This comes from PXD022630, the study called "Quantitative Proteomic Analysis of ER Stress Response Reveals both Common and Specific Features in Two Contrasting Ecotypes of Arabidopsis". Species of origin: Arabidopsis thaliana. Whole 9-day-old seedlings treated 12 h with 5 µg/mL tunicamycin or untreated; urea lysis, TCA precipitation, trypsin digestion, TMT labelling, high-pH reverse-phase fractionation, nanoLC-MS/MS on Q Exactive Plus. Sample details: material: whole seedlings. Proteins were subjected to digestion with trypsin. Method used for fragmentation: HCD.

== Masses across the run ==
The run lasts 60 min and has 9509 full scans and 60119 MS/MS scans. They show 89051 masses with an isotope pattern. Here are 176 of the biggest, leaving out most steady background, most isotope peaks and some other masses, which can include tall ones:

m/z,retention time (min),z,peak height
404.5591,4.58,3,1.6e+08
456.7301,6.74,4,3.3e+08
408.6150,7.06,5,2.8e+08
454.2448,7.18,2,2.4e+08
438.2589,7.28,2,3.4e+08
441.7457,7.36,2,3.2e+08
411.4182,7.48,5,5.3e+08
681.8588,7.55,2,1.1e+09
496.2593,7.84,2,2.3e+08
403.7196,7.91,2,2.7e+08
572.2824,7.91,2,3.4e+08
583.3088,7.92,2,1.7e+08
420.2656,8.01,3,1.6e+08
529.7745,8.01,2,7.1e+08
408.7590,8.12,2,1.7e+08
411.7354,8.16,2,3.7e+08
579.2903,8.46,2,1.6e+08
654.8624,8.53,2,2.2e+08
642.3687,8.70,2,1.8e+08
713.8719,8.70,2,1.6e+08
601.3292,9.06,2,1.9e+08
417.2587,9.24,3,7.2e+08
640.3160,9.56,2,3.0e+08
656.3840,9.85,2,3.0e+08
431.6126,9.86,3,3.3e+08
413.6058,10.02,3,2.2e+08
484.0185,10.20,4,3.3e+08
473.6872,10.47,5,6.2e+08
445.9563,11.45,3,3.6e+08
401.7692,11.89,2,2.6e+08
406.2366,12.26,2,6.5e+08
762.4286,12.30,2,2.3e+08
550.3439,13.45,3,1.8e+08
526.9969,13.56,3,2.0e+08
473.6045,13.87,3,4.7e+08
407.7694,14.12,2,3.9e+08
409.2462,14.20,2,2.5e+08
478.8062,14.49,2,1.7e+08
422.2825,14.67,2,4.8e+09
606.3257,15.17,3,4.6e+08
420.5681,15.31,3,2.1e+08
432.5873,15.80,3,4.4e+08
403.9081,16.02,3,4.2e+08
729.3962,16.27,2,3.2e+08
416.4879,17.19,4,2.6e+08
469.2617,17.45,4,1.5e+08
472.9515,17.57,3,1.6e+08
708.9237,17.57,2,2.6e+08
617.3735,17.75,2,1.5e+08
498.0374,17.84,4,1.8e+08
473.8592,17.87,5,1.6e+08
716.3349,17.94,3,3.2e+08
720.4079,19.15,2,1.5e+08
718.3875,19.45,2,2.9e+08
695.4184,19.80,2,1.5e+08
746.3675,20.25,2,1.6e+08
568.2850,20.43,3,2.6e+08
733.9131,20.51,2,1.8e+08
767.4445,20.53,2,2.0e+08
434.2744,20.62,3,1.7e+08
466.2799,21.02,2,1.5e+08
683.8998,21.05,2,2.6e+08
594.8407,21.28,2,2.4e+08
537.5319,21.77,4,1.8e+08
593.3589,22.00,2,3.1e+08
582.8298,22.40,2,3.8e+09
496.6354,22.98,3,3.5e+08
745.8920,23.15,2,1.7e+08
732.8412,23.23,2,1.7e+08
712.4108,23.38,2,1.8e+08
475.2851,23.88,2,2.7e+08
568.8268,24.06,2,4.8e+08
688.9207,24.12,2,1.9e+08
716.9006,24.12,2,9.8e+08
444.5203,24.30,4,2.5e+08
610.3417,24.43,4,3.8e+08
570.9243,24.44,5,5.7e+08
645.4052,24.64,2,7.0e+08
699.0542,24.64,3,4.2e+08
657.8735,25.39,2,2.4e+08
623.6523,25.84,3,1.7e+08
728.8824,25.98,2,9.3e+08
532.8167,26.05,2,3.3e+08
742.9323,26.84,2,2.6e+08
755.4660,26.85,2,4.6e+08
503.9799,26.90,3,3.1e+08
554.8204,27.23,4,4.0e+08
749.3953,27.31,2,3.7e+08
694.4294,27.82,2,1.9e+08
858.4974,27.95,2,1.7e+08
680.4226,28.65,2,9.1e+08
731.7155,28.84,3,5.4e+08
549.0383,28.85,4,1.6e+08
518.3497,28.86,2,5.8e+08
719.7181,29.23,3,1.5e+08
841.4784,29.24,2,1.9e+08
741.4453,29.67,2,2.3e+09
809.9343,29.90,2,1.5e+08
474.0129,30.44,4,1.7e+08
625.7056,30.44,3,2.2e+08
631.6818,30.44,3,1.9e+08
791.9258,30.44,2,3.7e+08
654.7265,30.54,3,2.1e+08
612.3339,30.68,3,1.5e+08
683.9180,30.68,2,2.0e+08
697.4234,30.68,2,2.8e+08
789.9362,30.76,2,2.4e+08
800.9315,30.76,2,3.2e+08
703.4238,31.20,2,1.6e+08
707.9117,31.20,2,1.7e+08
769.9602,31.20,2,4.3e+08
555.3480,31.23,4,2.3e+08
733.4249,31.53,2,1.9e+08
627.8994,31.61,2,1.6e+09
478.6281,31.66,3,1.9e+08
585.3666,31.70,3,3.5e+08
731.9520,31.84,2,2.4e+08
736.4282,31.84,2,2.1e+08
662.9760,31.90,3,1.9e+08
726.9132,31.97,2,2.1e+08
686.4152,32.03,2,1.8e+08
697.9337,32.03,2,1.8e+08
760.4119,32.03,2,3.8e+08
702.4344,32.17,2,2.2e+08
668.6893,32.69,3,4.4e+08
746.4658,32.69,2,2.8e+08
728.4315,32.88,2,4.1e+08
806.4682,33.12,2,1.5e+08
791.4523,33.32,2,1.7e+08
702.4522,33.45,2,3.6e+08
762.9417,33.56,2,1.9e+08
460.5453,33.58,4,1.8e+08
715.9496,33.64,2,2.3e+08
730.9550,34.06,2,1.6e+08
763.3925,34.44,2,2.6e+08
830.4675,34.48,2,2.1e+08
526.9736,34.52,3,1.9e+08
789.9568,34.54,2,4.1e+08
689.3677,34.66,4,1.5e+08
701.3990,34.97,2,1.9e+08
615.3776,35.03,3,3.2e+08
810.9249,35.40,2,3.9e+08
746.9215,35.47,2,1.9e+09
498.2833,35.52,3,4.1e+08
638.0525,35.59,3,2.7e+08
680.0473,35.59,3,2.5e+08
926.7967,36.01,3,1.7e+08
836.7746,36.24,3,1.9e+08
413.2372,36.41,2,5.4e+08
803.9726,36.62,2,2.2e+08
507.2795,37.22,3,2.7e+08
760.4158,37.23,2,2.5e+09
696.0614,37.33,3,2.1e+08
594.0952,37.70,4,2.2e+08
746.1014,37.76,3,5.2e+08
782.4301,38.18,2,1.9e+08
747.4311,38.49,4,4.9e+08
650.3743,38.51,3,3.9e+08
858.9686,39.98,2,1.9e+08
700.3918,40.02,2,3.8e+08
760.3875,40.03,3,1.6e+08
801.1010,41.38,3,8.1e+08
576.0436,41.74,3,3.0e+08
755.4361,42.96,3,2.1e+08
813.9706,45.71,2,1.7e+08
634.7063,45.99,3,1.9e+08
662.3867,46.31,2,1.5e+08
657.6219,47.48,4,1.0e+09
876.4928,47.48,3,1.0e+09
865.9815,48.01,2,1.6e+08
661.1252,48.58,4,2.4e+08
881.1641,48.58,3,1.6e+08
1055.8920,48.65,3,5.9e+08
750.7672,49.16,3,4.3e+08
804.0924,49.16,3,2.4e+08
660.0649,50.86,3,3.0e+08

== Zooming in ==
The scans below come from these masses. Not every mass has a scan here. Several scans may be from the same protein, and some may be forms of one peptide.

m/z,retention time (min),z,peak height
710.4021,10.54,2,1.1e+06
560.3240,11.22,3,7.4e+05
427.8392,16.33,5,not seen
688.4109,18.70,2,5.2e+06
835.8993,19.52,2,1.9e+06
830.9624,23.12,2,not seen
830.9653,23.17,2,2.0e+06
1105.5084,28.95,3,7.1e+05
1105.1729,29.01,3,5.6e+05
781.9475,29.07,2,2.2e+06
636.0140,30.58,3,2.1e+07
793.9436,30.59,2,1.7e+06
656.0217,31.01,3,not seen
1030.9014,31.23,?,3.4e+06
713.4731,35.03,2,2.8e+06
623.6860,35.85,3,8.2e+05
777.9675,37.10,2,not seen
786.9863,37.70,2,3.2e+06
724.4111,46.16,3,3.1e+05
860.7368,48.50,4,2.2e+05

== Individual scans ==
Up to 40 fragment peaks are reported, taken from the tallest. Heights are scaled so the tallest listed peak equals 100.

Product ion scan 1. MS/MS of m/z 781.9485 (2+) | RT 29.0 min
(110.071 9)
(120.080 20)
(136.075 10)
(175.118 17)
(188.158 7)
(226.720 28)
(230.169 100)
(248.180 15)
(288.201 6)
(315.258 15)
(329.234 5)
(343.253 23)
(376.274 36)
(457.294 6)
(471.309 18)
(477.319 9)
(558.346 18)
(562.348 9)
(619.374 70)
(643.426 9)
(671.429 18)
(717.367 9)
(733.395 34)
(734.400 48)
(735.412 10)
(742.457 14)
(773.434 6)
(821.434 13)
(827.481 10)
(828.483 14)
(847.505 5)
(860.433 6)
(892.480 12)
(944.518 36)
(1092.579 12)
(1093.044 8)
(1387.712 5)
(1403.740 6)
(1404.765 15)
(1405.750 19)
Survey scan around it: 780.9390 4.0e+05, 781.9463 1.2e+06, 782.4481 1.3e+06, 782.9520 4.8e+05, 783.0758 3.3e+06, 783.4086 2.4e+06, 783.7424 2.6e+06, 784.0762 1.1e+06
Possible sequences:
1) (+229.16)-IQSLASN(+0.98)GWK(+229.16), probability 99%
Source protein: Nuclear cap-binding protein subunit 1 (ABH1, Q9SIU2)
Ion assignments:
(110.071 9) <unassigned>
(120.080 20) <unassigned>
(136.075 10) <unassigned>
(175.118 17) <unassigned>
(188.158 7) <unassigned>
(226.720 28) <unassigned>
(230.169 100) <cleaved tag>
(248.180 15) <unassigned>
(288.201 6) <unassigned>
(315.258 15) <a1>
(329.234 5) <unassigned>
(343.253 23) <b1>
(376.274 36) <y1>
(457.294 6) <unassigned>
(471.309 18) <b2>
(477.319 9) <unassigned>
(558.346 18) <b3>
(562.348 9) <y2>
(619.374 70) <y3>
(643.426 9) <a4>
(671.429 18) <b4>
(717.367 9) <y4-NH3>
(733.395 34) <unassigned>
(734.400 48) <y4>
(735.412 10) <y4+i>
(742.457 14) <b5>
(773.434 6) <parent-NH3²⁺>
(821.434 13) <y5>
(827.481 10) <unassigned>
(828.483 14) <unassigned>
(847.505 5) <unassigned>
(860.433 6) <unassigned>
(892.480 12) <y6>
(944.518 36) <b7>
(1092.579 12) <y8>
(1093.044 8) <unassigned>
(1387.712 5) <unassigned>
(1403.740 6) <unassigned>
(1404.765 15) <unassigned>
(1405.750 19) <unassigned>

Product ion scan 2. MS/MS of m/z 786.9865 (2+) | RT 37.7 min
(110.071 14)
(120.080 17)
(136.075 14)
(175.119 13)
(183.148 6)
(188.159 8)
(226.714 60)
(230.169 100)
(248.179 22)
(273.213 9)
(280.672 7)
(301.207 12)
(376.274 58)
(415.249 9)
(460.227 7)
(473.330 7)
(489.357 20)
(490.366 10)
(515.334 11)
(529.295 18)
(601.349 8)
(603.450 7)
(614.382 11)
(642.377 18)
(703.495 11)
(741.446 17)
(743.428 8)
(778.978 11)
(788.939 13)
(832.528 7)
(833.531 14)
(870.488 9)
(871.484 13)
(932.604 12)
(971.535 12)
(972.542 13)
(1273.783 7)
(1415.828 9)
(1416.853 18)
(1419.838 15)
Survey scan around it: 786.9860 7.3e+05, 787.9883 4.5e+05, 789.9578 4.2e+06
Possible sequences:
1) (+229.16)-ANNLVETILK(+229.16), probability 99%
Source protein: Retinoblastoma-related protein 1 (RBR1, Q9LKZ3)
Ion assignments:
(110.071 14) <unassigned>
(120.080 17) <unassigned>
(136.075 14) <unassigned>
(175.119 13) <unassigned>
(183.148 6) <unassigned>
(188.159 8) <unassigned>
(226.714 60) <unassigned>
(230.169 100) <cleaved tag>
(248.179 22) <unassigned>
(273.213 9) <a1>
(280.672 7) <unassigned>
(301.207 12) <b1>
(376.274 58) <y1>
(415.249 9) <b2>
(460.227 7) <unassigned>
(473.330 7) <unassigned>
(489.357 20) <y2>
(490.366 10) <y2+i>
(515.334 11) <unassigned>
(529.295 18) <b3>
(601.349 8) <unassigned>
(603.450 7) <unassigned>
(614.382 11) <a4>
(642.377 18) <b4>
(703.495 11) <y4>
(741.446 17) <b5>
(743.428 8) <unassigned>
(778.978 11) <unassigned>
(788.939 13) <unassigned>
(832.528 7) <y5>
(833.531 14) <unassigned>
(870.488 9) <b6>
(871.484 13) <unassigned>
(932.604 12) <unassigned>
(971.535 12) <b7>
(972.542 13) <b7+i>
(1273.783 7) <unassigned>
(1415.828 9) <unassigned>
(1416.853 18) <unassigned>
(1419.838 15) <unassigned>

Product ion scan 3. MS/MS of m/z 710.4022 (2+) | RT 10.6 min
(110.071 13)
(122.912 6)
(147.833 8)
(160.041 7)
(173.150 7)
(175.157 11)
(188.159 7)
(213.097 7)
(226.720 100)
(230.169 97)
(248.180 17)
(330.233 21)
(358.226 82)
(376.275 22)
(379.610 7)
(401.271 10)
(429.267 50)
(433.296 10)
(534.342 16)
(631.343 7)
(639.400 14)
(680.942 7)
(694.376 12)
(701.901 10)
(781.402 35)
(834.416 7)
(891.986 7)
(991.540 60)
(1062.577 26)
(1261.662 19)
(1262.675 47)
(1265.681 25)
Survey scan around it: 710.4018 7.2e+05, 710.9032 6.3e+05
Possible sequences:
1) (+229.16)-QAPISC(+57.02)TGK(+229.16), probability 99%
Source protein: 12-oxophytodienoate reductase 2 (OPR2, Q8GYB8)
Ion assignments:
(110.071 13) <unassigned>
(122.912 6) <unassigned>
(147.833 8) <unassigned>
(160.041 7) <unassigned>
(173.150 7) <unassigned>
(175.157 11) <unassigned>
(188.159 7) <unassigned>
(213.097 7) <unassigned>
(226.720 100) <unassigned>
(230.169 97) <cleaved tag>
(248.180 17) <unassigned>
(330.233 21) <a1>
(358.226 82) <b1>
(376.275 22) <y1>
(379.610 7) <unassigned>
(401.271 10) <a2>
(429.267 50) <b2>
(433.296 10) <y2>
(534.342 16) <y3>
(631.343 7) <unassigned>
(639.400 14) <b4>
(680.942 7) <unassigned>
(694.376 12) <y4>
(701.901 10) <unassigned>
(781.402 35) <y5>
(834.416 7) <unassigned>
(891.986 7) <unassigned>
(991.540 60) <y7>
(1062.577 26) <y8>
(1261.662 19) <unassigned>
(1262.675 47) <unassigned>
(1265.681 25) <unassigned>

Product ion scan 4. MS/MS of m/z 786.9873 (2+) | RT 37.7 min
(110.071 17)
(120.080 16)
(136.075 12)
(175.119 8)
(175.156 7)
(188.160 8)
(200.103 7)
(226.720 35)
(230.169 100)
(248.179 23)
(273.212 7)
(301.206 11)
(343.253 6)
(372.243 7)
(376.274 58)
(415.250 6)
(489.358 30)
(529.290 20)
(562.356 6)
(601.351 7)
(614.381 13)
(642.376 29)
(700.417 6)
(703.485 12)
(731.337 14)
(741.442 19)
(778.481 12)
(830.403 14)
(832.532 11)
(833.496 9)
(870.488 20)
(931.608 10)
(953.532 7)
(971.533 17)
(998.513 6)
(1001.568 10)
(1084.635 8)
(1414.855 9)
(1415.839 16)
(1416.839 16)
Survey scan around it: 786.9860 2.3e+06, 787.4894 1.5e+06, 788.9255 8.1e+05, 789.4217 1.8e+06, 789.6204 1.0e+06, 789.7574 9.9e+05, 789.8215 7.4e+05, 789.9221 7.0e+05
Same precursor as scan 2 and at about the same time. Recurring here: scan 2's b4, b5, b6, b7, y1, y2, y4 and y5.
Possible sequences:
1) (+229.16)-ANNLVETILK(+229.16), probability 99%
Source protein: Retinoblastoma-related protein 1 (RBR1, Q9LKZ3)
Ion assignments:
(110.071 17) <unassigned>
(120.080 16) <unassigned>
(136.075 12) <unassigned>
(175.119 8) <unassigned>
(175.156 7) <unassigned>
(188.160 8) <unassigned>
(200.103 7) <unassigned>
(226.720 35) <unassigned>
(230.169 100) <cleaved tag>
(248.179 23) <unassigned>
(273.212 7) <a1>
(301.206 11) <b1>
(343.253 6) <unassigned>
(372.243 7) <unassigned>
(376.274 58) <y1>
(415.250 6) <b2>
(489.358 30) <y2>
(529.290 20) <b3>
(562.356 6) <unassigned>
(601.351 7) <unassigned>
(614.381 13) <a4>
(642.376 29) <b4>
(700.417 6) <unassigned>
(703.485 12) <y4>
(731.337 14) <unassigned>
(741.442 19) <b5>
(778.481 12) <parent-NH3²⁺>
(830.403 14) <unassigned>
(832.532 11) <y5>
(833.496 9) <unassigned>
(870.488 20) <b6>
(931.608 10) <y6>
(953.532 7) <b7-H2O>
(971.533 17) <b7>
(998.513 6) <unassigned>
(1001.568 10) <unassigned>
(1084.635 8) <unassigned>
(1414.855 9) <unassigned>
(1415.839 16) <unassigned>
(1416.839 16) <unassigned>

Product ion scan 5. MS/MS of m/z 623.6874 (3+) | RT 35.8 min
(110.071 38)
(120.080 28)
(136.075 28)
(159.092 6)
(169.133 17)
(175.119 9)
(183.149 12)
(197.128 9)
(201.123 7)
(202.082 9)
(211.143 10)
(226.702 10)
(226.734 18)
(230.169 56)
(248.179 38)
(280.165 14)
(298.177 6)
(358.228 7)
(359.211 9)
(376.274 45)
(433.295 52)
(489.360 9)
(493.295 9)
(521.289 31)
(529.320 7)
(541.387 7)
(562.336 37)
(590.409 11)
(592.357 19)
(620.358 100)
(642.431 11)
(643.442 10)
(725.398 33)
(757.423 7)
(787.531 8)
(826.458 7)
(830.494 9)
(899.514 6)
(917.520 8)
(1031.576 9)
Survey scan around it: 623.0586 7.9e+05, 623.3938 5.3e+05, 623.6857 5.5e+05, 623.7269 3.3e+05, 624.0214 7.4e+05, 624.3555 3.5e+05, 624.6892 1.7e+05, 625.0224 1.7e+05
Possible sequences:
1) (+229.16)-GSFVPISNLYEGK(+229.16), probability 99%
Source protein: Xylulose kinase 2 (XK2, Q949W8)
Ion assignments:
(110.071 38) <unassigned>
(120.080 28) <imm. F>
(136.075 28) <imm. Y>
(159.092 6) <unassigned>
(169.133 17) <internal VP-CO>
(175.119 9) <unassigned>
(183.149 12) <internal PI-CO>
(197.128 9) <internal VP>
(201.123 7) <internal IS>
(202.082 9) <internal SN>
(211.143 10) <internal PI>
(226.702 10) <unassigned>
(226.734 18) <unassigned>
(230.169 56) <cleaved tag>
(248.179 38) <unassigned>
(280.165 14) <internal PIS-H2O>
(298.177 6) <internal PIS>
(358.228 7) <unassigned>
(359.211 9) <unassigned>
(376.274 45) <y1>
(433.295 52) <y2>
(489.360 9) <unassigned>
(493.295 9) <a3>
(521.289 31) <b3>
(529.320 7) <unassigned>
(541.387 7) <unassigned>
(562.336 37) <y3>
(590.409 11) <unassigned>
(592.357 19) <a4>
(620.358 100) <b4>
(642.431 11) <unassigned>
(643.442 10) <unassigned>
(725.398 33) <y4>
(757.423 7) <unassigned>
(787.531 8) <unassigned>
(826.458 7) <unassigned>
(830.494 9) <b6>
(899.514 6) <b7-H2O>
(917.520 8) <b7>
(1031.576 9) <b8>

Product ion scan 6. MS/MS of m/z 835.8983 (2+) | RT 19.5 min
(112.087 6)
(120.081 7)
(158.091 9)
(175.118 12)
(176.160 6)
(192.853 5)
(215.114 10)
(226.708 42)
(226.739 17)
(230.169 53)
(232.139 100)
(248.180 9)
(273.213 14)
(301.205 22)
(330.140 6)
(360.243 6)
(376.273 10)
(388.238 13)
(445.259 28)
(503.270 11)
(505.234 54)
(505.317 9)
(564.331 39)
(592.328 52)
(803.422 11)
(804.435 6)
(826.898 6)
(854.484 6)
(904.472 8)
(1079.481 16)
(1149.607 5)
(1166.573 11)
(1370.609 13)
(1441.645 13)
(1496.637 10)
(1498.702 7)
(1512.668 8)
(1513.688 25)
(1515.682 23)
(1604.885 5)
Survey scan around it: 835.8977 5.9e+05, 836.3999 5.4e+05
Possible sequences:
1) (+229.16)-ASGFPNTFDSADGR, probability 99%
Source protein: Receptor-like kinase TMK4 (TMK4, Q9LK43)
Ion assignments:
(112.087 6) <imm. R-NH3>
(120.081 7) <imm. F>
(158.091 9) <y1-NH3>
(175.118 12) <y1>
(176.160 6) <unassigned>
(192.853 5) <unassigned>
(215.114 10) <y2-NH3>
(226.708 42) <unassigned>
(226.739 17) <unassigned>
(230.169 53) <cleaved tag>
(232.139 100) <y2>
(248.180 9) <unassigned>
(273.213 14) <a1>
(301.205 22) <b1>
(330.140 6) <y3-NH3>
(360.243 6) <a2>
(376.273 10) <unassigned>
(388.238 13) <b2>
(445.259 28) <b3>
(503.270 11) <unassigned>
(505.234 54) <y5>
(505.317 9) <unassigned>
(564.331 39) <a4>
(592.328 52) <b4>
(803.422 11) <b6>
(804.435 6) <b6+i>
(826.898 6) <parent-H2O²⁺>
(854.484 6) <unassigned>
(904.472 8) <b7>
(1079.481 16) <y10>
(1149.607 5) <unassigned>
(1166.573 11) <b9>
(1370.609 13) <unassigned>
(1441.645 13) <unassigned>
(1496.637 10) <unassigned>
(1498.702 7) <unassigned>
(1512.668 8) <unassigned>
(1513.688 25) <unassigned>
(1515.682 23) <unassigned>
(1604.885 5) <unassigned>

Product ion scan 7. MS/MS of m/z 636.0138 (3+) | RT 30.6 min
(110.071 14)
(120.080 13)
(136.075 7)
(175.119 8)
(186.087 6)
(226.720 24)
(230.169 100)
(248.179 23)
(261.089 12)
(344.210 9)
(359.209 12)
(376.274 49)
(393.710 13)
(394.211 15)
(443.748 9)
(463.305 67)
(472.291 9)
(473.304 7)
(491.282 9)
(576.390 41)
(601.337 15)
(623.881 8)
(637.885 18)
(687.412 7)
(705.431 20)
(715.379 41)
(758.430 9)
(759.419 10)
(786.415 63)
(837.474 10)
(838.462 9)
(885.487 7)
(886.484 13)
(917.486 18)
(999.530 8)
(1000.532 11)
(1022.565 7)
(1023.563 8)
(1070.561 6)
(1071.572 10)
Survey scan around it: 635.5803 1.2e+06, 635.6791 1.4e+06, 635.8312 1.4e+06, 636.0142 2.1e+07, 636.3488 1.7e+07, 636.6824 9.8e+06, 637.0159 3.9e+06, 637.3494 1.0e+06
Possible sequences:
1) (+229.16)-EIENAVGGAMELSK(+229.16), probability 99%
Source protein: Xylulose kinase 2 (XK2, Q949W8)
Ion assignments:
(110.071 14) <unassigned>
(120.080 13) <unassigned>
(136.075 7) <unassigned>
(175.119 8) <unassigned>
(186.087 6) <internal NA>
(226.720 24) <unassigned>
(230.169 100) <cleaved tag>
(248.179 23) <unassigned>
(261.089 12) <internal ME>
(344.210 9) <y4-H2O²⁺>
(359.209 12) <b1>
(376.274 49) <y1>
(393.710 13) <unassigned>
(394.211 15) <unassigned>
(443.748 9) <unassigned>
(463.305 67) <y2>
(472.291 9) <b2>
(473.304 7) <unassigned>
(491.282 9) <unassigned>
(576.390 41) <y3>
(601.337 15) <b3>
(623.881 8) <unassigned>
(637.885 18) <unassigned>
(687.412 7) <y4-H2O>
(705.431 20) <y4>
(715.379 41) <b4>
(758.430 9) <a5>
(759.419 10) <unassigned>
(786.415 63) <b5>
(837.474 10) <unassigned>
(838.462 9) <unassigned>
(885.487 7) <b6>
(886.484 13) <unassigned>
(917.486 18) <unassigned>
(999.530 8) <b8>
(1000.532 11) <unassigned>
(1022.565 7) <unassigned>
(1023.563 8) <unassigned>
(1070.561 6) <b9>
(1071.572 10) <unassigned>

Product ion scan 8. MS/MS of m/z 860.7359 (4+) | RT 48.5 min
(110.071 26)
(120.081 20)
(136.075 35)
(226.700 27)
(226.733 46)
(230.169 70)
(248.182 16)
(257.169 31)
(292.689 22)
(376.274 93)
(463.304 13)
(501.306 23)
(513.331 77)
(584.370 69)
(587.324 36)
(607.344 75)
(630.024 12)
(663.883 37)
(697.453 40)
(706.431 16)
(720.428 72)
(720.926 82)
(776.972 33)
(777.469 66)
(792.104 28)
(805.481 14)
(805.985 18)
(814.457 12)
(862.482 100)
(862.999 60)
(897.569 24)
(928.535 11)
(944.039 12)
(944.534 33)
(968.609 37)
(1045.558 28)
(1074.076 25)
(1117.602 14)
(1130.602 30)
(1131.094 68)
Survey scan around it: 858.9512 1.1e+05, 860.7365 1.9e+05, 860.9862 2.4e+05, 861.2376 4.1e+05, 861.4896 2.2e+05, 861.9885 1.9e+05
Possible sequences:
1) (+229.16)-ELDGK(+229.16)PDLIIGNYSDGNLVASLLAHK(+229.16), probability 99%
Source protein: Sucrose synthase (C24_LOCUS22763, A0A5S9Y601)
Ion assignments:
(110.071 26) <imm. H>
(120.081 20) <unassigned>
(136.075 35) <imm. Y>
(226.700 27) <unassigned>
(226.733 46) <unassigned>
(230.169 70) <cleaved tag>
(248.182 16) <unassigned>
(257.169 31) <y2²⁺>
(292.689 22) <y3²⁺>
(376.274 93) <y1>
(463.304 13) <unassigned>
(501.306 23) <b5²⁺>
(513.331 77) <y2>
(584.370 69) <y3>
(587.324 36) <b3>
(607.344 75) <b7²⁺>
(630.024 12) <unassigned>
(663.883 37) <b8²⁺>
(697.453 40) <y4>
(706.431 16) <unassigned>
(720.428 72) <b9²⁺>
(720.926 82) <b9²⁺+i>
(776.972 33) <b10²⁺>
(777.469 66) <unassigned>
(792.104 28) <unassigned>
(805.481 14) <b11²⁺>
(805.985 18) <b11²⁺+i>
(814.457 12) <unassigned>
(862.482 100) <unassigned>
(862.999 60) <unassigned>
(897.569 24) <y6>
(928.535 11) <unassigned>
(944.039 12) <b13²⁺>
(944.534 33) <unassigned>
(968.609 37) <y7>
(1045.558 28) <unassigned>
(1074.076 25) <unassigned>
(1117.602 14) <unassigned>
(1130.602 30) <b17²⁺>
(1131.094 68) <b17²⁺+i>

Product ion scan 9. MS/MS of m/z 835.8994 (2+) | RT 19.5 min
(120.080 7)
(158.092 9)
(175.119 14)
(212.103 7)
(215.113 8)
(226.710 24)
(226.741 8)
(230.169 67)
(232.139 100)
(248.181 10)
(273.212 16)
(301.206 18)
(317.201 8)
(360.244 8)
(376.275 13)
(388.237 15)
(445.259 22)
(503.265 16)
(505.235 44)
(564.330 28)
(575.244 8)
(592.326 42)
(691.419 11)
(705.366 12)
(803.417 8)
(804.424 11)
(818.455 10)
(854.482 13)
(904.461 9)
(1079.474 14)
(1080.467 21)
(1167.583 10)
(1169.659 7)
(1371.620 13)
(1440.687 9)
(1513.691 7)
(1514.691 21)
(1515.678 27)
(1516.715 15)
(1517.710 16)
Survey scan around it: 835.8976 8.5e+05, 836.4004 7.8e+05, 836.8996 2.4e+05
Same precursor as scan 6 and at about the same time. Recurring here: scan 6's b3, b4, b6, b7, y1, y2, y5 and y10.
Possible sequences:
1) (+229.16)-ASGFPNTFDSADGR, probability 99%
Source protein: Receptor-like kinase TMK4 (TMK4, Q9LK43)
Ion assignments:
(120.080 7) <imm. F>
(158.092 9) <y1-NH3>
(175.119 14) <y1>
(212.103 7) <internal PN>
(215.113 8) <y2-NH3>
(226.710 24) <unassigned>
(226.741 8) <unassigned>
(230.169 67) <cleaved tag>
(232.139 100) <y2>
(248.181 10) <unassigned>
(273.212 16) <a1>
(301.206 18) <b1>
(317.201 8) <unassigned>
(360.244 8) <a2>
(376.275 13) <unassigned>
(388.237 15) <b2>
(445.259 22) <b3>
(503.265 16) <unassigned>
(505.235 44) <y5>
(564.330 28) <a4>
(575.244 8) <internal PNTFD>
(592.326 42) <b4>
(691.419 11) <unassigned>
(705.366 12) <unassigned>
(803.417 8) <b6>
(804.424 11) <unassigned>
(818.455 10) <unassigned>
(854.482 13) <unassigned>
(904.461 9) <b7>
(1079.474 14) <y10>
(1080.467 21) <unassigned>
(1167.583 10) <unassigned>
(1169.659 7) <unassigned>
(1371.620 13) <unassigned>
(1440.687 9) <unassigned>
(1513.691 7) <unassigned>
(1514.691 21) <unassigned>
(1515.678 27) <unassigned>
(1516.715 15) <unassigned>
(1517.710 16) <unassigned>

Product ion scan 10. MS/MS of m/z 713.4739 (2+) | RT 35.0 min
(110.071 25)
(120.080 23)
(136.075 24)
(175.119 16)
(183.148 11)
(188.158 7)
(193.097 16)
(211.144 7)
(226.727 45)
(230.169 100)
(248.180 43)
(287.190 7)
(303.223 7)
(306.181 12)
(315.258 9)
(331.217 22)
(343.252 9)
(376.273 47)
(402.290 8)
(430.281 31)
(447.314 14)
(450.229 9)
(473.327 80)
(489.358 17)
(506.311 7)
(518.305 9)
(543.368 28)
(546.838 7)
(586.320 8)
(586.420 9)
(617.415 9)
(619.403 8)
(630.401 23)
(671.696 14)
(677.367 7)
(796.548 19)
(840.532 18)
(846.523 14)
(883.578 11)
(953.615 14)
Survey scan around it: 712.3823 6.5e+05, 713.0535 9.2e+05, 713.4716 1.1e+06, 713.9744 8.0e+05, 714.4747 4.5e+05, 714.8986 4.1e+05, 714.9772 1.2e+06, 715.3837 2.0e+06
Possible sequences:
1) (+229.16)-TVISPLLPK(+229.16), probability 99%
Source protein: Retinoblastoma-related protein 1 (RBR1, Q9LKZ3)
Ion assignments:
(110.071 25) <unassigned>
(120.080 23) <unassigned>
(136.075 24) <unassigned>
(175.119 16) <unassigned>
(183.148 11) <internal PL-CO>
(188.158 7) <unassigned>
(193.097 16) <unassigned>
(211.144 7) <internal PL>
(226.727 45) <unassigned>
(230.169 100) <cleaved tag>
(248.180 43) <unassigned>
(287.190 7) <unassigned>
(303.223 7) <a1>
(306.181 12) <unassigned>
(315.258 9) <unassigned>
(331.217 22) <b1>
(343.252 9) <unassigned>
(376.273 47) <y1>
(402.290 8) <a2>
(430.281 31) <b2>
(447.314 14) <unassigned>
(450.229 9) <unassigned>
(473.327 80) <y2>
(489.358 17) <unassigned>
(506.311 7) <unassigned>
(518.305 9) <unassigned>
(543.368 28) <b3>
(546.838 7) <unassigned>
(586.320 8) <unassigned>
(586.420 9) <unassigned>
(617.415 9) <unassigned>
(619.403 8) <unassigned>
(630.401 23) <b4>
(671.696 14) <unassigned>
(677.367 7) <unassigned>
(796.548 19) <y5>
(840.532 18) <b6>
(846.523 14) <unassigned>
(883.578 11) <y6>
(953.615 14) <b7>

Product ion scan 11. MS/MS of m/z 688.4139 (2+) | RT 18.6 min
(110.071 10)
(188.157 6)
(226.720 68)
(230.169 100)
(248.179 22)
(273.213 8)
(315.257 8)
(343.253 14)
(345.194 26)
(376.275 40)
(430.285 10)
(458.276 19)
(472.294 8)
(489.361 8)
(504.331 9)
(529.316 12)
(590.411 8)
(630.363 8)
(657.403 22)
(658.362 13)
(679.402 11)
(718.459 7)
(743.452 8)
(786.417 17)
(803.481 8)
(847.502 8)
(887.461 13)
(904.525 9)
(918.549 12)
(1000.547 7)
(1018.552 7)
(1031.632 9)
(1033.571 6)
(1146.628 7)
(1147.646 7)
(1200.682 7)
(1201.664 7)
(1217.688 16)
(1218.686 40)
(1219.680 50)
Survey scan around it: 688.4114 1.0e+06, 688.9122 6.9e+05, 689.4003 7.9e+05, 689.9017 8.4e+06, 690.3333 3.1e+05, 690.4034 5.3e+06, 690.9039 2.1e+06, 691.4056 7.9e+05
Possible sequences:
1) (+229.16)-DLAEQTLK(+229.16), probability 95%
Source protein: Putative DEAD-box ATP-dependent RNA helicase 29 (RH29, O49289)
Ion assignments:
(110.071 10) <unassigned>
(188.157 6) <unassigned>
(226.720 68) <unassigned>
(230.169 100) <cleaved tag>
(248.179 22) <unassigned>
(273.213 8) <unassigned>
(315.257 8) <unassigned>
(343.253 14) <unassigned>
(345.194 26) <b1>
(376.275 40) <y1>
(430.285 10) <a2>
(458.276 19) <b2>
(472.294 8) <unassigned>
(489.361 8) <y2>
(504.331 9) <unassigned>
(529.316 12) <b3>
(590.411 8) <y3>
(630.363 8) <a4>
(657.403 22) <unassigned>
(658.362 13) <b4>
(679.402 11) <parent-H2O²⁺>
(718.459 7) <y4>
(743.452 8) <unassigned>
(786.417 17) <b5>
(803.481 8) <unassigned>
(847.502 8) <y5>
(887.461 13) <b6>
(904.525 9) <unassigned>
(918.549 12) <y6>
(1000.547 7) <b7>
(1018.552 7) <unassigned>
(1031.632 9) <y7>
(1033.571 6) <unassigned>
(1146.628 7) <unassigned>
(1147.646 7) <unassigned>
(1200.682 7) <unassigned>
(1201.664 7) <unassigned>
(1217.688 16) <unassigned>
(1218.686 40) <unassigned>
(1219.680 50) <unassigned>

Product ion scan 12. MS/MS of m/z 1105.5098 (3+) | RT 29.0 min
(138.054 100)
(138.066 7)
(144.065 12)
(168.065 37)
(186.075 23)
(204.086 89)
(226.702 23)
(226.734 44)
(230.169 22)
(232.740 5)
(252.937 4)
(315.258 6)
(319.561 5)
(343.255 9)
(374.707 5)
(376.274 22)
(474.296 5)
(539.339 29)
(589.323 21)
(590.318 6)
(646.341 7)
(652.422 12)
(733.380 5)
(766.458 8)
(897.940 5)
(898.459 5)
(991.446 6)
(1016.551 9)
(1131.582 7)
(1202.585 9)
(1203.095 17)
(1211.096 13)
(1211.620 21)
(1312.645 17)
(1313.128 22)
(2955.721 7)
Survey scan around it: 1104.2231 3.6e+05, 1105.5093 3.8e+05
Possible sequences:
1) (+229.16)-IMDGSN(+892.32)GSIADDSYNLYK(+229.16) with an M+1 precursor, probability 90%
Source protein: Beta-glucosidase 16 (BGLU16, Q9M1D0)
Ion assignments:
(138.054 100) <HexNAc fragment oxonium>
(138.066 7) <unassigned>
(144.065 12) <HexNAc fragment oxonium>
(168.065 37) <HexNAc-2H2O oxonium>
(186.075 23) <HexNAc-H2O oxonium>
(204.086 89) <HexNAc oxonium>
(226.702 23) <unassigned>
(226.734 44) <unassigned>
(230.169 22) <cleaved tag>
(232.740 5) <unassigned>
(252.937 4) <unassigned>
(315.258 6) <a1>
(319.561 5) <unassigned>
(343.255 9) <b1>
(374.707 5) <unassigned>
(376.274 22) <y1>
(474.296 5) <b2>
(539.339 29) <y2>
(589.323 21) <b3>
(590.318 6) <b3+i>
(646.341 7) <b4>
(652.422 12) <y3>
(733.380 5) <b5>
(766.458 8) <y4>
(897.940 5) <unassigned>
(898.459 5) <unassigned>
(991.446 6) <b8>
(1016.551 9) <y6>
(1131.582 7) <y7>
(1202.585 9) <unassigned>
(1203.095 17) <unassigned>
(1211.096 13) <Y0²⁺>
(1211.620 21) <unassigned>
(1312.645 17) <Y1²⁺>
(1313.128 22) <Y1²⁺+i>
(2955.721 7) <unassigned>

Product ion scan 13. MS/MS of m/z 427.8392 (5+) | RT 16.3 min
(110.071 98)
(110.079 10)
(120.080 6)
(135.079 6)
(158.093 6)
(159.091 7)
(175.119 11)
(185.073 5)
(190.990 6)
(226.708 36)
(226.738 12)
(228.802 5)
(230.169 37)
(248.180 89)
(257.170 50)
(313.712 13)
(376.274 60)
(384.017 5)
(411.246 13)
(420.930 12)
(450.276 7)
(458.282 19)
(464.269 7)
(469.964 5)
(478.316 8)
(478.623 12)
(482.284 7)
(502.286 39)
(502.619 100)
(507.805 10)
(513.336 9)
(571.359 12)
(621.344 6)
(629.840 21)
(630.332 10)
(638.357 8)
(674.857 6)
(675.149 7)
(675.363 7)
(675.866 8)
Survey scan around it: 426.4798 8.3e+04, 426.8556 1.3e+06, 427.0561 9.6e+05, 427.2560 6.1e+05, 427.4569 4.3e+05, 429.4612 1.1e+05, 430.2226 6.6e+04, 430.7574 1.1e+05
Possible sequences: no peptide assigned

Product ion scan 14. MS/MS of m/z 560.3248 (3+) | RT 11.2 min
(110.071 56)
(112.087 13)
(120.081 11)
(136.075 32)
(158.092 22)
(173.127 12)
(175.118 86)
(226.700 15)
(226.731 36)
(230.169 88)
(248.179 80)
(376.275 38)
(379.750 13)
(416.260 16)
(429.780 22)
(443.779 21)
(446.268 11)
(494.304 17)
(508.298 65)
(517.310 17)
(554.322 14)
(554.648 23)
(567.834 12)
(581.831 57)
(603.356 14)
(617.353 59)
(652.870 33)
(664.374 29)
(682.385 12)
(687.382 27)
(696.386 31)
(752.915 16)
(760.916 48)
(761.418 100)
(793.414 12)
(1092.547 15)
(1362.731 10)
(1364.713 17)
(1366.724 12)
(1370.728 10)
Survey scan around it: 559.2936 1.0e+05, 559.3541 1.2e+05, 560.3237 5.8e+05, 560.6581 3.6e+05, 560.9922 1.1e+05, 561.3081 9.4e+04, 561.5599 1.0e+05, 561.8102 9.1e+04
Possible sequences:
1) (+229.16)-K(+229.16)GNQEFAASIR, probability 99%
Source protein: SWI/SNF complex component SNF12 homolog (At5g14170, Q9FMT4)
Ion assignments:
(110.071 56) <unassigned>
(112.087 13) <imm. R-NH3>
(120.081 11) <imm. F>
(136.075 32) <unassigned>
(158.092 22) <y1-NH3>
(173.127 12) <unassigned>
(175.118 86) <y1>
(226.700 15) <unassigned>
(226.731 36) <unassigned>
(230.169 88) <cleaved tag>
(248.179 80) <unassigned>
(376.275 38) <unassigned>
(379.750 13) <b3²⁺>
(416.260 16) <unassigned>
(429.780 22) <unassigned>
(443.779 21) <b4²⁺>
(446.268 11) <y4>
(494.304 17) <unassigned>
(508.298 65) <b5²⁺>
(517.310 17) <y5>
(554.322 14) <parent-H2O³⁺>
(554.648 23) <parent-NH3³⁺>
(567.834 12) <unassigned>
(581.831 57) <b6²⁺>
(603.356 14) <unassigned>
(617.353 59) <b7²⁺>
(652.870 33) <b8²⁺>
(664.374 29) <y6>
(682.385 12) <unassigned>
(687.382 27) <b9-H2O²⁺>
(696.386 31) <b9²⁺>
(752.915 16) <b10²⁺>
(760.916 48) <unassigned>
(761.418 100) <unassigned>
(793.414 12) <y7>
(1092.547 15) <y10>
(1362.731 10) <unassigned>
(1364.713 17) <unassigned>
(1366.724 12) <unassigned>
(1370.728 10) <unassigned>

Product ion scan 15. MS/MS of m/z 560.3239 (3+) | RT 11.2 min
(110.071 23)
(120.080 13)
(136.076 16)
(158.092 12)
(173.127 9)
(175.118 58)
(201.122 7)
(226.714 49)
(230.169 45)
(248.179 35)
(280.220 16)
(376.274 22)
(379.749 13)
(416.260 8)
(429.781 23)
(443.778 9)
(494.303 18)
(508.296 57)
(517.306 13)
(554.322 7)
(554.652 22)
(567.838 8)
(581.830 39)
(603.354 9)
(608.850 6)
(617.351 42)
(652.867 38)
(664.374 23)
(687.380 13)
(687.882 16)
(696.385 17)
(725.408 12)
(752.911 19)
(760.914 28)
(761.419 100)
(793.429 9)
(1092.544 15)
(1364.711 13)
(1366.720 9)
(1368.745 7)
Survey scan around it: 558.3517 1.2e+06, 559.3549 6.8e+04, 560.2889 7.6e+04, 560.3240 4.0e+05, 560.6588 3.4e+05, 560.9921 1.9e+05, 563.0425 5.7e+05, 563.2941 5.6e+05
Same precursor as scan 14 and at about the same time. Shared peaks include that scan's b6²⁺, b7²⁺, b8²⁺, b9²⁺, y1, y5, y6 and y10.
Possible sequences:
1) (+229.16)-K(+229.16)GNQEFAASIR, probability 99%
Source protein: SWI/SNF complex component SNF12 homolog (At5g14170, Q9FMT4)
Ion assignments:
(110.071 23) <unassigned>
(120.080 13) <imm. F>
(136.076 16) <unassigned>
(158.092 12) <y1-NH3>
(173.127 9) <internal SI-CO>
(175.118 58) <y1>
(201.122 7) <internal SI>
(226.714 49) <unassigned>
(230.169 45) <cleaved tag>
(248.179 35) <unassigned>
(280.220 16) <unassigned>
(376.274 22) <unassigned>
(379.749 13) <b3²⁺>
(416.260 8) <unassigned>
(429.781 23) <unassigned>
(443.778 9) <b4²⁺>
(494.303 18) <unassigned>
(508.296 57) <b5²⁺>
(517.306 13) <y5>
(554.322 7) <parent-H2O³⁺>
(554.652 22) <parent-NH3³⁺>
(567.838 8) <unassigned>
(581.830 39) <b6²⁺>
(603.354 9) <unassigned>
(608.850 6) <unassigned>
(617.351 42) <b7²⁺>
(652.867 38) <b8²⁺>
(664.374 23) <y6>
(687.380 13) <b9-H2O²⁺>
(687.882 16) <b9-H2O²⁺+i>
(696.385 17) <b9²⁺>
(725.408 12) <unassigned>
(752.911 19) <unassigned>
(760.914 28) <unassigned>
(761.419 100) <unassigned>
(793.429 9) <unassigned>
(1092.544 15) <y10>
(1364.711 13) <unassigned>
(1366.720 9) <unassigned>
(1368.745 7) <unassigned>

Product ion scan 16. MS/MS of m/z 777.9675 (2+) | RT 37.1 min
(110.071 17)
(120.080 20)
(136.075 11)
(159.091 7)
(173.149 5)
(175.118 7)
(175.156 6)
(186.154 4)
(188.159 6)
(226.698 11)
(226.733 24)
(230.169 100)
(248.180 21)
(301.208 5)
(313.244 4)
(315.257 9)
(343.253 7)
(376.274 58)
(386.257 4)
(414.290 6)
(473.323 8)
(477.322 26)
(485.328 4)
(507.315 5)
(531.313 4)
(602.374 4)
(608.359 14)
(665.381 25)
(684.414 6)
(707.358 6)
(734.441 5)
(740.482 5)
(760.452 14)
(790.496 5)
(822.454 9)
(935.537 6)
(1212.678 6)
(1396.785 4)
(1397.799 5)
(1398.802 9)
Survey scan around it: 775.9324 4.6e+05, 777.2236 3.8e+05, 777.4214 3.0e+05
Possible sequences:
1) (+229.16)-IASTYGLLMK(+229.16), probability 99%
Source protein: Xylulose kinase 2 (XK2, Q949W8)
Ion assignments:
(110.071 17) <unassigned>
(120.080 20) <unassigned>
(136.075 11) <imm. Y>
(159.091 7) <unassigned>
(173.149 5) <unassigned>
(175.118 7) <unassigned>
(175.156 6) <unassigned>
(186.154 4) <unassigned>
(188.159 6) <unassigned>
(226.698 11) <unassigned>
(226.733 24) <unassigned>
(230.169 100) <cleaved tag>
(248.180 21) <unassigned>
(301.208 5) <unassigned>
(313.244 4) <unassigned>
(315.257 9) <a1>
(343.253 7) <b1>
(376.274 58) <y1>
(386.257 4) <unassigned>
(414.290 6) <b2>
(473.323 8) <a3>
(477.322 26) <unassigned>
(485.328 4) <unassigned>
(507.315 5) <y2>
(531.313 4) <unassigned>
(602.374 4) <b4>
(608.359 14) <unassigned>
(665.381 25) <unassigned>
(684.414 6) <unassigned>
(707.358 6) <unassigned>
(734.441 5) <unassigned>
(740.482 5) <unassigned>
(760.452 14) <unassigned>
(790.496 5) <y5>
(822.454 9) <b6>
(935.537 6) <b7>
(1212.678 6) <y9>
(1396.785 4) <unassigned>
(1397.799 5) <unassigned>
(1398.802 9) <unassigned>

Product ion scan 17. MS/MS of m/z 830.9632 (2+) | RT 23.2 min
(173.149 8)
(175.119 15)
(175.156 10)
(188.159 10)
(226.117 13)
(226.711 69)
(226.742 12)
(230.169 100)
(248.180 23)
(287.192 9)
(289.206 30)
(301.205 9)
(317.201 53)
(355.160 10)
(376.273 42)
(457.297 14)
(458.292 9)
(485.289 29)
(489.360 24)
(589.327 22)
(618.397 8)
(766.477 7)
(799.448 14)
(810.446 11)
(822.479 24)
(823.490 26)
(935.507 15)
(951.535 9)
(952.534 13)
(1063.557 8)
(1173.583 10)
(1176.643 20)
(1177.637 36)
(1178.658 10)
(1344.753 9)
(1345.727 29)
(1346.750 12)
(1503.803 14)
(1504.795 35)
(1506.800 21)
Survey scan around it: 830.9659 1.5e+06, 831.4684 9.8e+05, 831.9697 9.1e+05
Possible sequences:
1) (+229.16)-SPAPQEGFEIK(+229.16), probability 99%
Source protein: SWI/SNF complex component SNF12 homolog (At5g14170, Q9FMT4)
Ion assignments:
(173.149 8) <unassigned>
(175.119 15) <unassigned>
(175.156 10) <unassigned>
(188.159 10) <unassigned>
(226.117 13) <unassigned>
(226.711 69) <unassigned>
(226.742 12) <unassigned>
(230.169 100) <cleaved tag>
(248.180 23) <unassigned>
(287.192 9) <unassigned>
(289.206 30) <a1>
(301.205 9) <unassigned>
(317.201 53) <b1>
(355.160 10) <internal PQE>
(376.273 42) <y1>
(457.297 14) <a3>
(458.292 9) <a3+i>
(485.289 29) <b3>
(489.360 24) <y2>
(589.327 22) <unassigned>
(618.397 8) <y3>
(766.477 7) <unassigned>
(799.448 14) <unassigned>
(810.446 11) <unassigned>
(822.479 24) <y5>
(823.490 26) <unassigned>
(935.507 15) <unassigned>
(951.535 9) <y6>
(952.534 13) <unassigned>
(1063.557 8) <unassigned>
(1173.583 10) <unassigned>
(1176.643 20) <y8>
(1177.637 36) <unassigned>
(1178.658 10) <unassigned>
(1344.753 9) <y10>
(1345.727 29) <unassigned>
(1346.750 12) <unassigned>
(1503.803 14) <unassigned>
(1504.795 35) <unassigned>
(1506.800 21) <unassigned>

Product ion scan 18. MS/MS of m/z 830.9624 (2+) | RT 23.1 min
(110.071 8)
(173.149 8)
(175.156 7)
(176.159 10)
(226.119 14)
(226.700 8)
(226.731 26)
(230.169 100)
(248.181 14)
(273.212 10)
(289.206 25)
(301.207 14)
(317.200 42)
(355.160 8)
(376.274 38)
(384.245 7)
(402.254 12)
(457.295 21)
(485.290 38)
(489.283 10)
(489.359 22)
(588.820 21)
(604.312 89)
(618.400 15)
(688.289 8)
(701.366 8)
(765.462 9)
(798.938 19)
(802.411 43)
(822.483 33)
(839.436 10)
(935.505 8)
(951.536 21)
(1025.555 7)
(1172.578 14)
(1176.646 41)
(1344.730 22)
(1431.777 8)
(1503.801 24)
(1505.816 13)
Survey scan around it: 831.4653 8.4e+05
Same precursor as scan 17 and at about the same time. Recurring here: that scan's b3, y1, y2, y3, y5, y6, y8 and y10.
Possible sequences:
1) (+229.16)-SPAPQEGFEIK(+229.16), probability 99%
Source protein: SWI/SNF complex component SNF12 homolog (At5g14170, Q9FMT4)
Ion assignments:
(110.071 8) <unassigned>
(173.149 8) <unassigned>
(175.156 7) <unassigned>
(176.159 10) <unassigned>
(226.119 14) <internal PQ>
(226.700 8) <unassigned>
(226.731 26) <unassigned>
(230.169 100) <cleaved tag>
(248.181 14) <unassigned>
(273.212 10) <unassigned>
(289.206 25) <a1>
(301.207 14) <unassigned>
(317.200 42) <b1>
(355.160 8) <internal PQE>
(376.274 38) <y1>
(384.245 7) <unassigned>
(402.254 12) <unassigned>
(457.295 21) <a3>
(485.290 38) <b3>
(489.283 10) <unassigned>
(489.359 22) <y2>
(588.820 21) <y8²⁺>
(604.312 89) <unassigned>
(618.400 15) <y3>
(688.289 8) <internal PQEGFE>
(701.366 8) <unassigned>
(765.462 9) <y4>
(798.938 19) <unassigned>
(802.411 43) <unassigned>
(822.483 33) <y5>
(839.436 10) <b6>
(935.505 8) <unassigned>
(951.536 21) <y6>
(1025.555 7) <unassigned>
(1172.578 14) <b9>
(1176.646 41) <y8>
(1344.730 22) <y10>
(1431.777 8) <unassigned>
(1503.801 24) <unassigned>
(1505.816 13) <unassigned>

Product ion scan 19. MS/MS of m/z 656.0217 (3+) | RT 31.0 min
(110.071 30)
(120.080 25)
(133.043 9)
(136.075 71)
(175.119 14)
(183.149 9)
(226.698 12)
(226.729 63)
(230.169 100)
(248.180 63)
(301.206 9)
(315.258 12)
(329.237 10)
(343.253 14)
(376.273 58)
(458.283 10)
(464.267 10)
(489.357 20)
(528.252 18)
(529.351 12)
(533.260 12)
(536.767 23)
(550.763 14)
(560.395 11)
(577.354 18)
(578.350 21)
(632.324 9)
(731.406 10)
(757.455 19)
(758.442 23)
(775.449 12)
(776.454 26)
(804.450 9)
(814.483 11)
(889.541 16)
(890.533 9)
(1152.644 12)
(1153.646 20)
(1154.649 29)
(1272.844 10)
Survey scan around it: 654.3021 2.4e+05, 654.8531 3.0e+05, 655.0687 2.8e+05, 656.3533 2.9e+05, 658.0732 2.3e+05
Possible sequences:
1) (+229.16)-VLSLDGSTC(+57.02)DEALK(+229.16), probability 99%
Source protein: Retinoblastoma-related protein 1 (RBR1, Q9LKZ3)
Ion assignments:
(110.071 30) <unassigned>
(120.080 25) <unassigned>
(133.043 9) <imm. C(cam)>
(136.075 71) <unassigned>
(175.119 14) <unassigned>
(183.149 9) <unassigned>
(226.698 12) <unassigned>
(226.729 63) <unassigned>
(230.169 100) <cleaved tag>
(248.180 63) <unassigned>
(301.206 9) <unassigned>
(315.258 12) <unassigned>
(329.237 10) <b1>
(343.253 14) <unassigned>
(376.273 58) <y1>
(458.283 10) <unassigned>
(464.267 10) <unassigned>
(489.357 20) <y2>
(528.252 18) <unassigned>
(529.351 12) <b3>
(533.260 12) <unassigned>
(536.767 23) <unassigned>
(550.763 14) <unassigned>
(560.395 11) <y3>
(577.354 18) <unassigned>
(578.350 21) <unassigned>
(632.324 9) <unassigned>
(731.406 10) <unassigned>
(757.455 19) <b5>
(758.442 23) <unassigned>
(775.449 12) <unassigned>
(776.454 26) <unassigned>
(804.450 9) <unassigned>
(814.483 11) <b6>
(889.541 16) <unassigned>
(890.533 9) <unassigned>
(1152.644 12) <unassigned>
(1153.646 20) <unassigned>
(1154.649 29) <unassigned>
(1272.844 10) <unassigned>

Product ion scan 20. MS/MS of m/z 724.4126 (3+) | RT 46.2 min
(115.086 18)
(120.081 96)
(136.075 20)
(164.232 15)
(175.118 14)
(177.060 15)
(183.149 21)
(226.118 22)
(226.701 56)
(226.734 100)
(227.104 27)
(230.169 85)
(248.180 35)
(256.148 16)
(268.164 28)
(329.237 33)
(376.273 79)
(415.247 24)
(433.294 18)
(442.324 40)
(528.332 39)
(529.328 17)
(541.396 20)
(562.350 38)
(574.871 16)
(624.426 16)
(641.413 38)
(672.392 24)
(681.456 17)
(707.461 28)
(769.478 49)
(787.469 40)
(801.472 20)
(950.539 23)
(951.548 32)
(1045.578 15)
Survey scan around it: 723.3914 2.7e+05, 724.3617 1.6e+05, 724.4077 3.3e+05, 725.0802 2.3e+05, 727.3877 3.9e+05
Possible sequences:
1) (+229.16)-ANLIQFEPELPQWK(+229.16), probability 95%
Source protein: Probable polyamine oxidase 4 (PAO4, Q8H191)
Ion assignments:
(115.086 18) <unassigned>
(120.081 96) <imm. F>
(136.075 20) <unassigned>
(164.232 15) <unassigned>
(175.118 14) <unassigned>
(177.060 15) <unassigned>
(183.149 21) <unassigned>
(226.118 22) <unassigned>
(226.701 56) <unassigned>
(226.734 100) <unassigned>
(227.104 27) <unassigned>
(230.169 85) <cleaved tag>
(248.180 35) <unassigned>
(256.148 16) <unassigned>
(268.164 28) <unassigned>
(329.237 33) <unassigned>
(376.273 79) <y1>
(415.247 24) <b2>
(433.294 18) <unassigned>
(442.324 40) <unassigned>
(528.332 39) <b3>
(529.328 17) <b3+i>
(541.396 20) <unassigned>
(562.350 38) <y2>
(574.871 16) <unassigned>
(624.426 16) <unassigned>
(641.413 38) <b4>
(672.392 24) <y3-H2O>
(681.456 17) <unassigned>
(707.461 28) <unassigned>
(769.478 49) <b5>
(787.469 40) <unassigned>
(801.472 20) <unassigned>
(950.539 23) <unassigned>
(951.548 32) <unassigned>
(1045.578 15) <b7>

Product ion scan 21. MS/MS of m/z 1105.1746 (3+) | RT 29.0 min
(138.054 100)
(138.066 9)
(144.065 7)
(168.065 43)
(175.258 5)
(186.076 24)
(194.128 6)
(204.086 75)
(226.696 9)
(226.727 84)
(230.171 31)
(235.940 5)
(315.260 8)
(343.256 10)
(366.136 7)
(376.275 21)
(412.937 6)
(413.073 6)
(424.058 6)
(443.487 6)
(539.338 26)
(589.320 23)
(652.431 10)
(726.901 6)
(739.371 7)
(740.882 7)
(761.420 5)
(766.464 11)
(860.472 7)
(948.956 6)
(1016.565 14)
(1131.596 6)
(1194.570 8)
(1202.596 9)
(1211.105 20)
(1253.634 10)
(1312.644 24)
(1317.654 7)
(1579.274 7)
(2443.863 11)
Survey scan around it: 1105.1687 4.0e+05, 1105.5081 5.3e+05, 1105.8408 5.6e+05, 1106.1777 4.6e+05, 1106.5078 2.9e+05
Possible sequences:
1) (+229.16)-IMDGSN(+892.32)GSIADDSYNLYK(+229.16), probability 90%
Source protein: Beta-glucosidase 16 (BGLU16, Q9M1D0)
Ion assignments:
(138.054 100) <HexNAc fragment oxonium>
(138.066 9) <unassigned>
(144.065 7) <HexNAc fragment oxonium>
(168.065 43) <HexNAc-2H2O oxonium>
(175.258 5) <unassigned>
(186.076 24) <HexNAc-H2O oxonium>
(194.128 6) <unassigned>
(204.086 75) <HexNAc oxonium>
(226.696 9) <unassigned>
(226.727 84) <unassigned>
(230.171 31) <cleaved tag>
(235.940 5) <unassigned>
(315.260 8) <a1>
(343.256 10) <b1>
(366.136 7) <HexHexNAc oxonium>
(376.275 21) <y1>
(412.937 6) <unassigned>
(413.073 6) <unassigned>
(424.058 6) <unassigned>
(443.487 6) <unassigned>
(539.338 26) <y2>
(589.320 23) <b3>
(652.431 10) <y3>
(726.901 6) <unassigned>
(739.371 7) <unassigned>
(740.882 7) <unassigned>
(761.420 5) <unassigned>
(766.464 11) <y4>
(860.472 7) <unassigned>
(948.956 6) <unassigned>
(1016.565 14) <y6>
(1131.596 6) <y7>
(1194.570 8) <unassigned>
(1202.596 9) <unassigned>
(1211.105 20) <Y0²⁺>
(1253.634 10) <unassigned>
(1312.644 24) <Y1²⁺>
(1317.654 7) <y9>
(1579.274 7) <unassigned>
(2443.863 11) <unassigned>

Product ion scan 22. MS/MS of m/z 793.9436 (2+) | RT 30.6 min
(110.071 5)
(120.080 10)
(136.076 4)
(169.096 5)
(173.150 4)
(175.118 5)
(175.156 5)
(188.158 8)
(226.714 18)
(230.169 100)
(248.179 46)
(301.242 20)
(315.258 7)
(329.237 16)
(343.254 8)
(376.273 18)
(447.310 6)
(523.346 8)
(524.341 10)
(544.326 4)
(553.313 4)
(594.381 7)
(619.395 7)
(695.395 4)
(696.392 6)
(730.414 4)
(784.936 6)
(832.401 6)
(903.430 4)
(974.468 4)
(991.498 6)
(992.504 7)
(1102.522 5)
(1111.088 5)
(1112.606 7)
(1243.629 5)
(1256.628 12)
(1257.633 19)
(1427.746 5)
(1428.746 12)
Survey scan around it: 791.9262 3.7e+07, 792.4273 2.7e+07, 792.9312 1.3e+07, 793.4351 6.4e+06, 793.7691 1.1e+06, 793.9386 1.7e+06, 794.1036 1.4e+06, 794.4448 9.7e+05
Possible sequences:
1) (+229.16)-LSNANFDFAK(+229.16) with an M+2 precursor, probability 99%
Source protein: Xylulose kinase 2 (XK2, Q949W8)
Ion assignments:
(110.071 5) <unassigned>
(120.080 10) <imm. F>
(136.076 4) <unassigned>
(169.096 5) <unassigned>
(173.150 4) <unassigned>
(175.118 5) <unassigned>
(175.156 5) <unassigned>
(188.158 8) <unassigned>
(226.714 18) <unassigned>
(230.169 100) <cleaved tag>
(248.179 46) <unassigned>
(301.242 20) <unassigned>
(315.258 7) <a1>
(329.237 16) <unassigned>
(343.254 8) <b1>
(376.273 18) <y1>
(447.310 6) <y2>
(523.346 8) <unassigned>
(524.341 10) <unassigned>
(544.326 4) <b3>
(553.313 4) <unassigned>
(594.381 7) <y3>
(619.395 7) <unassigned>
(695.395 4) <unassigned>
(696.392 6) <unassigned>
(730.414 4) <unassigned>
(784.936 6) <unassigned>
(832.401 6) <unassigned>
(903.430 4) <unassigned>
(974.468 4) <b7-NH3>
(991.498 6) <b7>
(992.504 7) <b7+i>
(1102.522 5) <unassigned>
(1111.088 5) <unassigned>
(1112.606 7) <unassigned>
(1243.629 5) <unassigned>
(1256.628 12) <unassigned>
(1257.633 19) <unassigned>
(1427.746 5) <unassigned>
(1428.746 12) <unassigned>

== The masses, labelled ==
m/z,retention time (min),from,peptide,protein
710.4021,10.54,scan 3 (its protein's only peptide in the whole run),(+229.16)-QAPISC(+57.02)TGK(+229.16),OPR2 (rests on one peptide)
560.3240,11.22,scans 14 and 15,(+229.16)-K(+229.16)GNQEFAASIR,At5g14170
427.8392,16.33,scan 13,unlabelled,-
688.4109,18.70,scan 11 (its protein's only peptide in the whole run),(+229.16)-DLAEQTLK(+229.16),RH29 (rests on one peptide)
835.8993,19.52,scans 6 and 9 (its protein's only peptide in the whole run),(+229.16)-ASGFPNTFDSADGR,TMK4 (rests on one peptide)
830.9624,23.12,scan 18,(+229.16)-SPAPQEGFEIK(+229.16),At5g14170
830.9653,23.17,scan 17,(+229.16)-SPAPQEGFEIK(+229.16),At5g14170
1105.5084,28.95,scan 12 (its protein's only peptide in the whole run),(+229.16)-IMDGSN(+892.32)GSIADDSYNLYK(+229.16) with an M+1 precursor,BGLU16 (rests on one peptide)
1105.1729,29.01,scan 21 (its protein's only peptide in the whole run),(+229.16)-IMDGSN(+892.32)GSIADDSYNLYK(+229.16),BGLU16 (rests on one peptide)
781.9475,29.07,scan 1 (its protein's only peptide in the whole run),(+229.16)-IQSLASN(+0.98)GWK(+229.16),ABH1 (rests on one peptide)
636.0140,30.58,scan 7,(+229.16)-EIENAVGGAMELSK(+229.16),XK2
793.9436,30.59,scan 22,(+229.16)-LSNANFDFAK(+229.16) with an M+2 precursor,XK2
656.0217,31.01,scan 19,(+229.16)-VLSLDGSTC(+57.02)DEALK(+229.16),RBR1
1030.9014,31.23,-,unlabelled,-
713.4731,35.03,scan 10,(+229.16)-TVISPLLPK(+229.16),RBR1
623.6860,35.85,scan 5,(+229.16)-GSFVPISNLYEGK(+229.16),XK2
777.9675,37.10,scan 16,(+229.16)-IASTYGLLMK(+229.16),XK2
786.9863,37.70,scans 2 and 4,(+229.16)-ANNLVETILK(+229.16),RBR1
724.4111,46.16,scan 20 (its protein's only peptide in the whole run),(+229.16)-ANLIQFEPELPQWK(+229.16),PAO4 (rests on one peptide)
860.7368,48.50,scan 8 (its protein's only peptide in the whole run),(+229.16)-ELDGK(+229.16)PDLIIGNYSDGNLVASLLAHK(+229.16),Sucrose synthase (A0A5S9Y601) (rests on one peptide)

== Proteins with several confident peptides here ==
- Scans 2, 4, 10 and 19: 3 peptides of Retinoblastoma-related protein 1 (RBR1, Q9LKZ3). These scans cover residues 30-43, 277-286 and 420-428 of its 1013 residues.
- Scans 5, 7, 16 and 22: 4 peptides of Xylulose kinase 2 (XK2, Q949W8). These scans cover residues 82-91, 151-164, 502-514 and 533-542 of its 558 residues.
- Scans 14, 15, 17 and 18: 2 peptides of SWI/SNF complex component SNF12 homolog (At5g14170, Q9FMT4). These scans cover residues 287-297 and 299-309 of its 534 residues.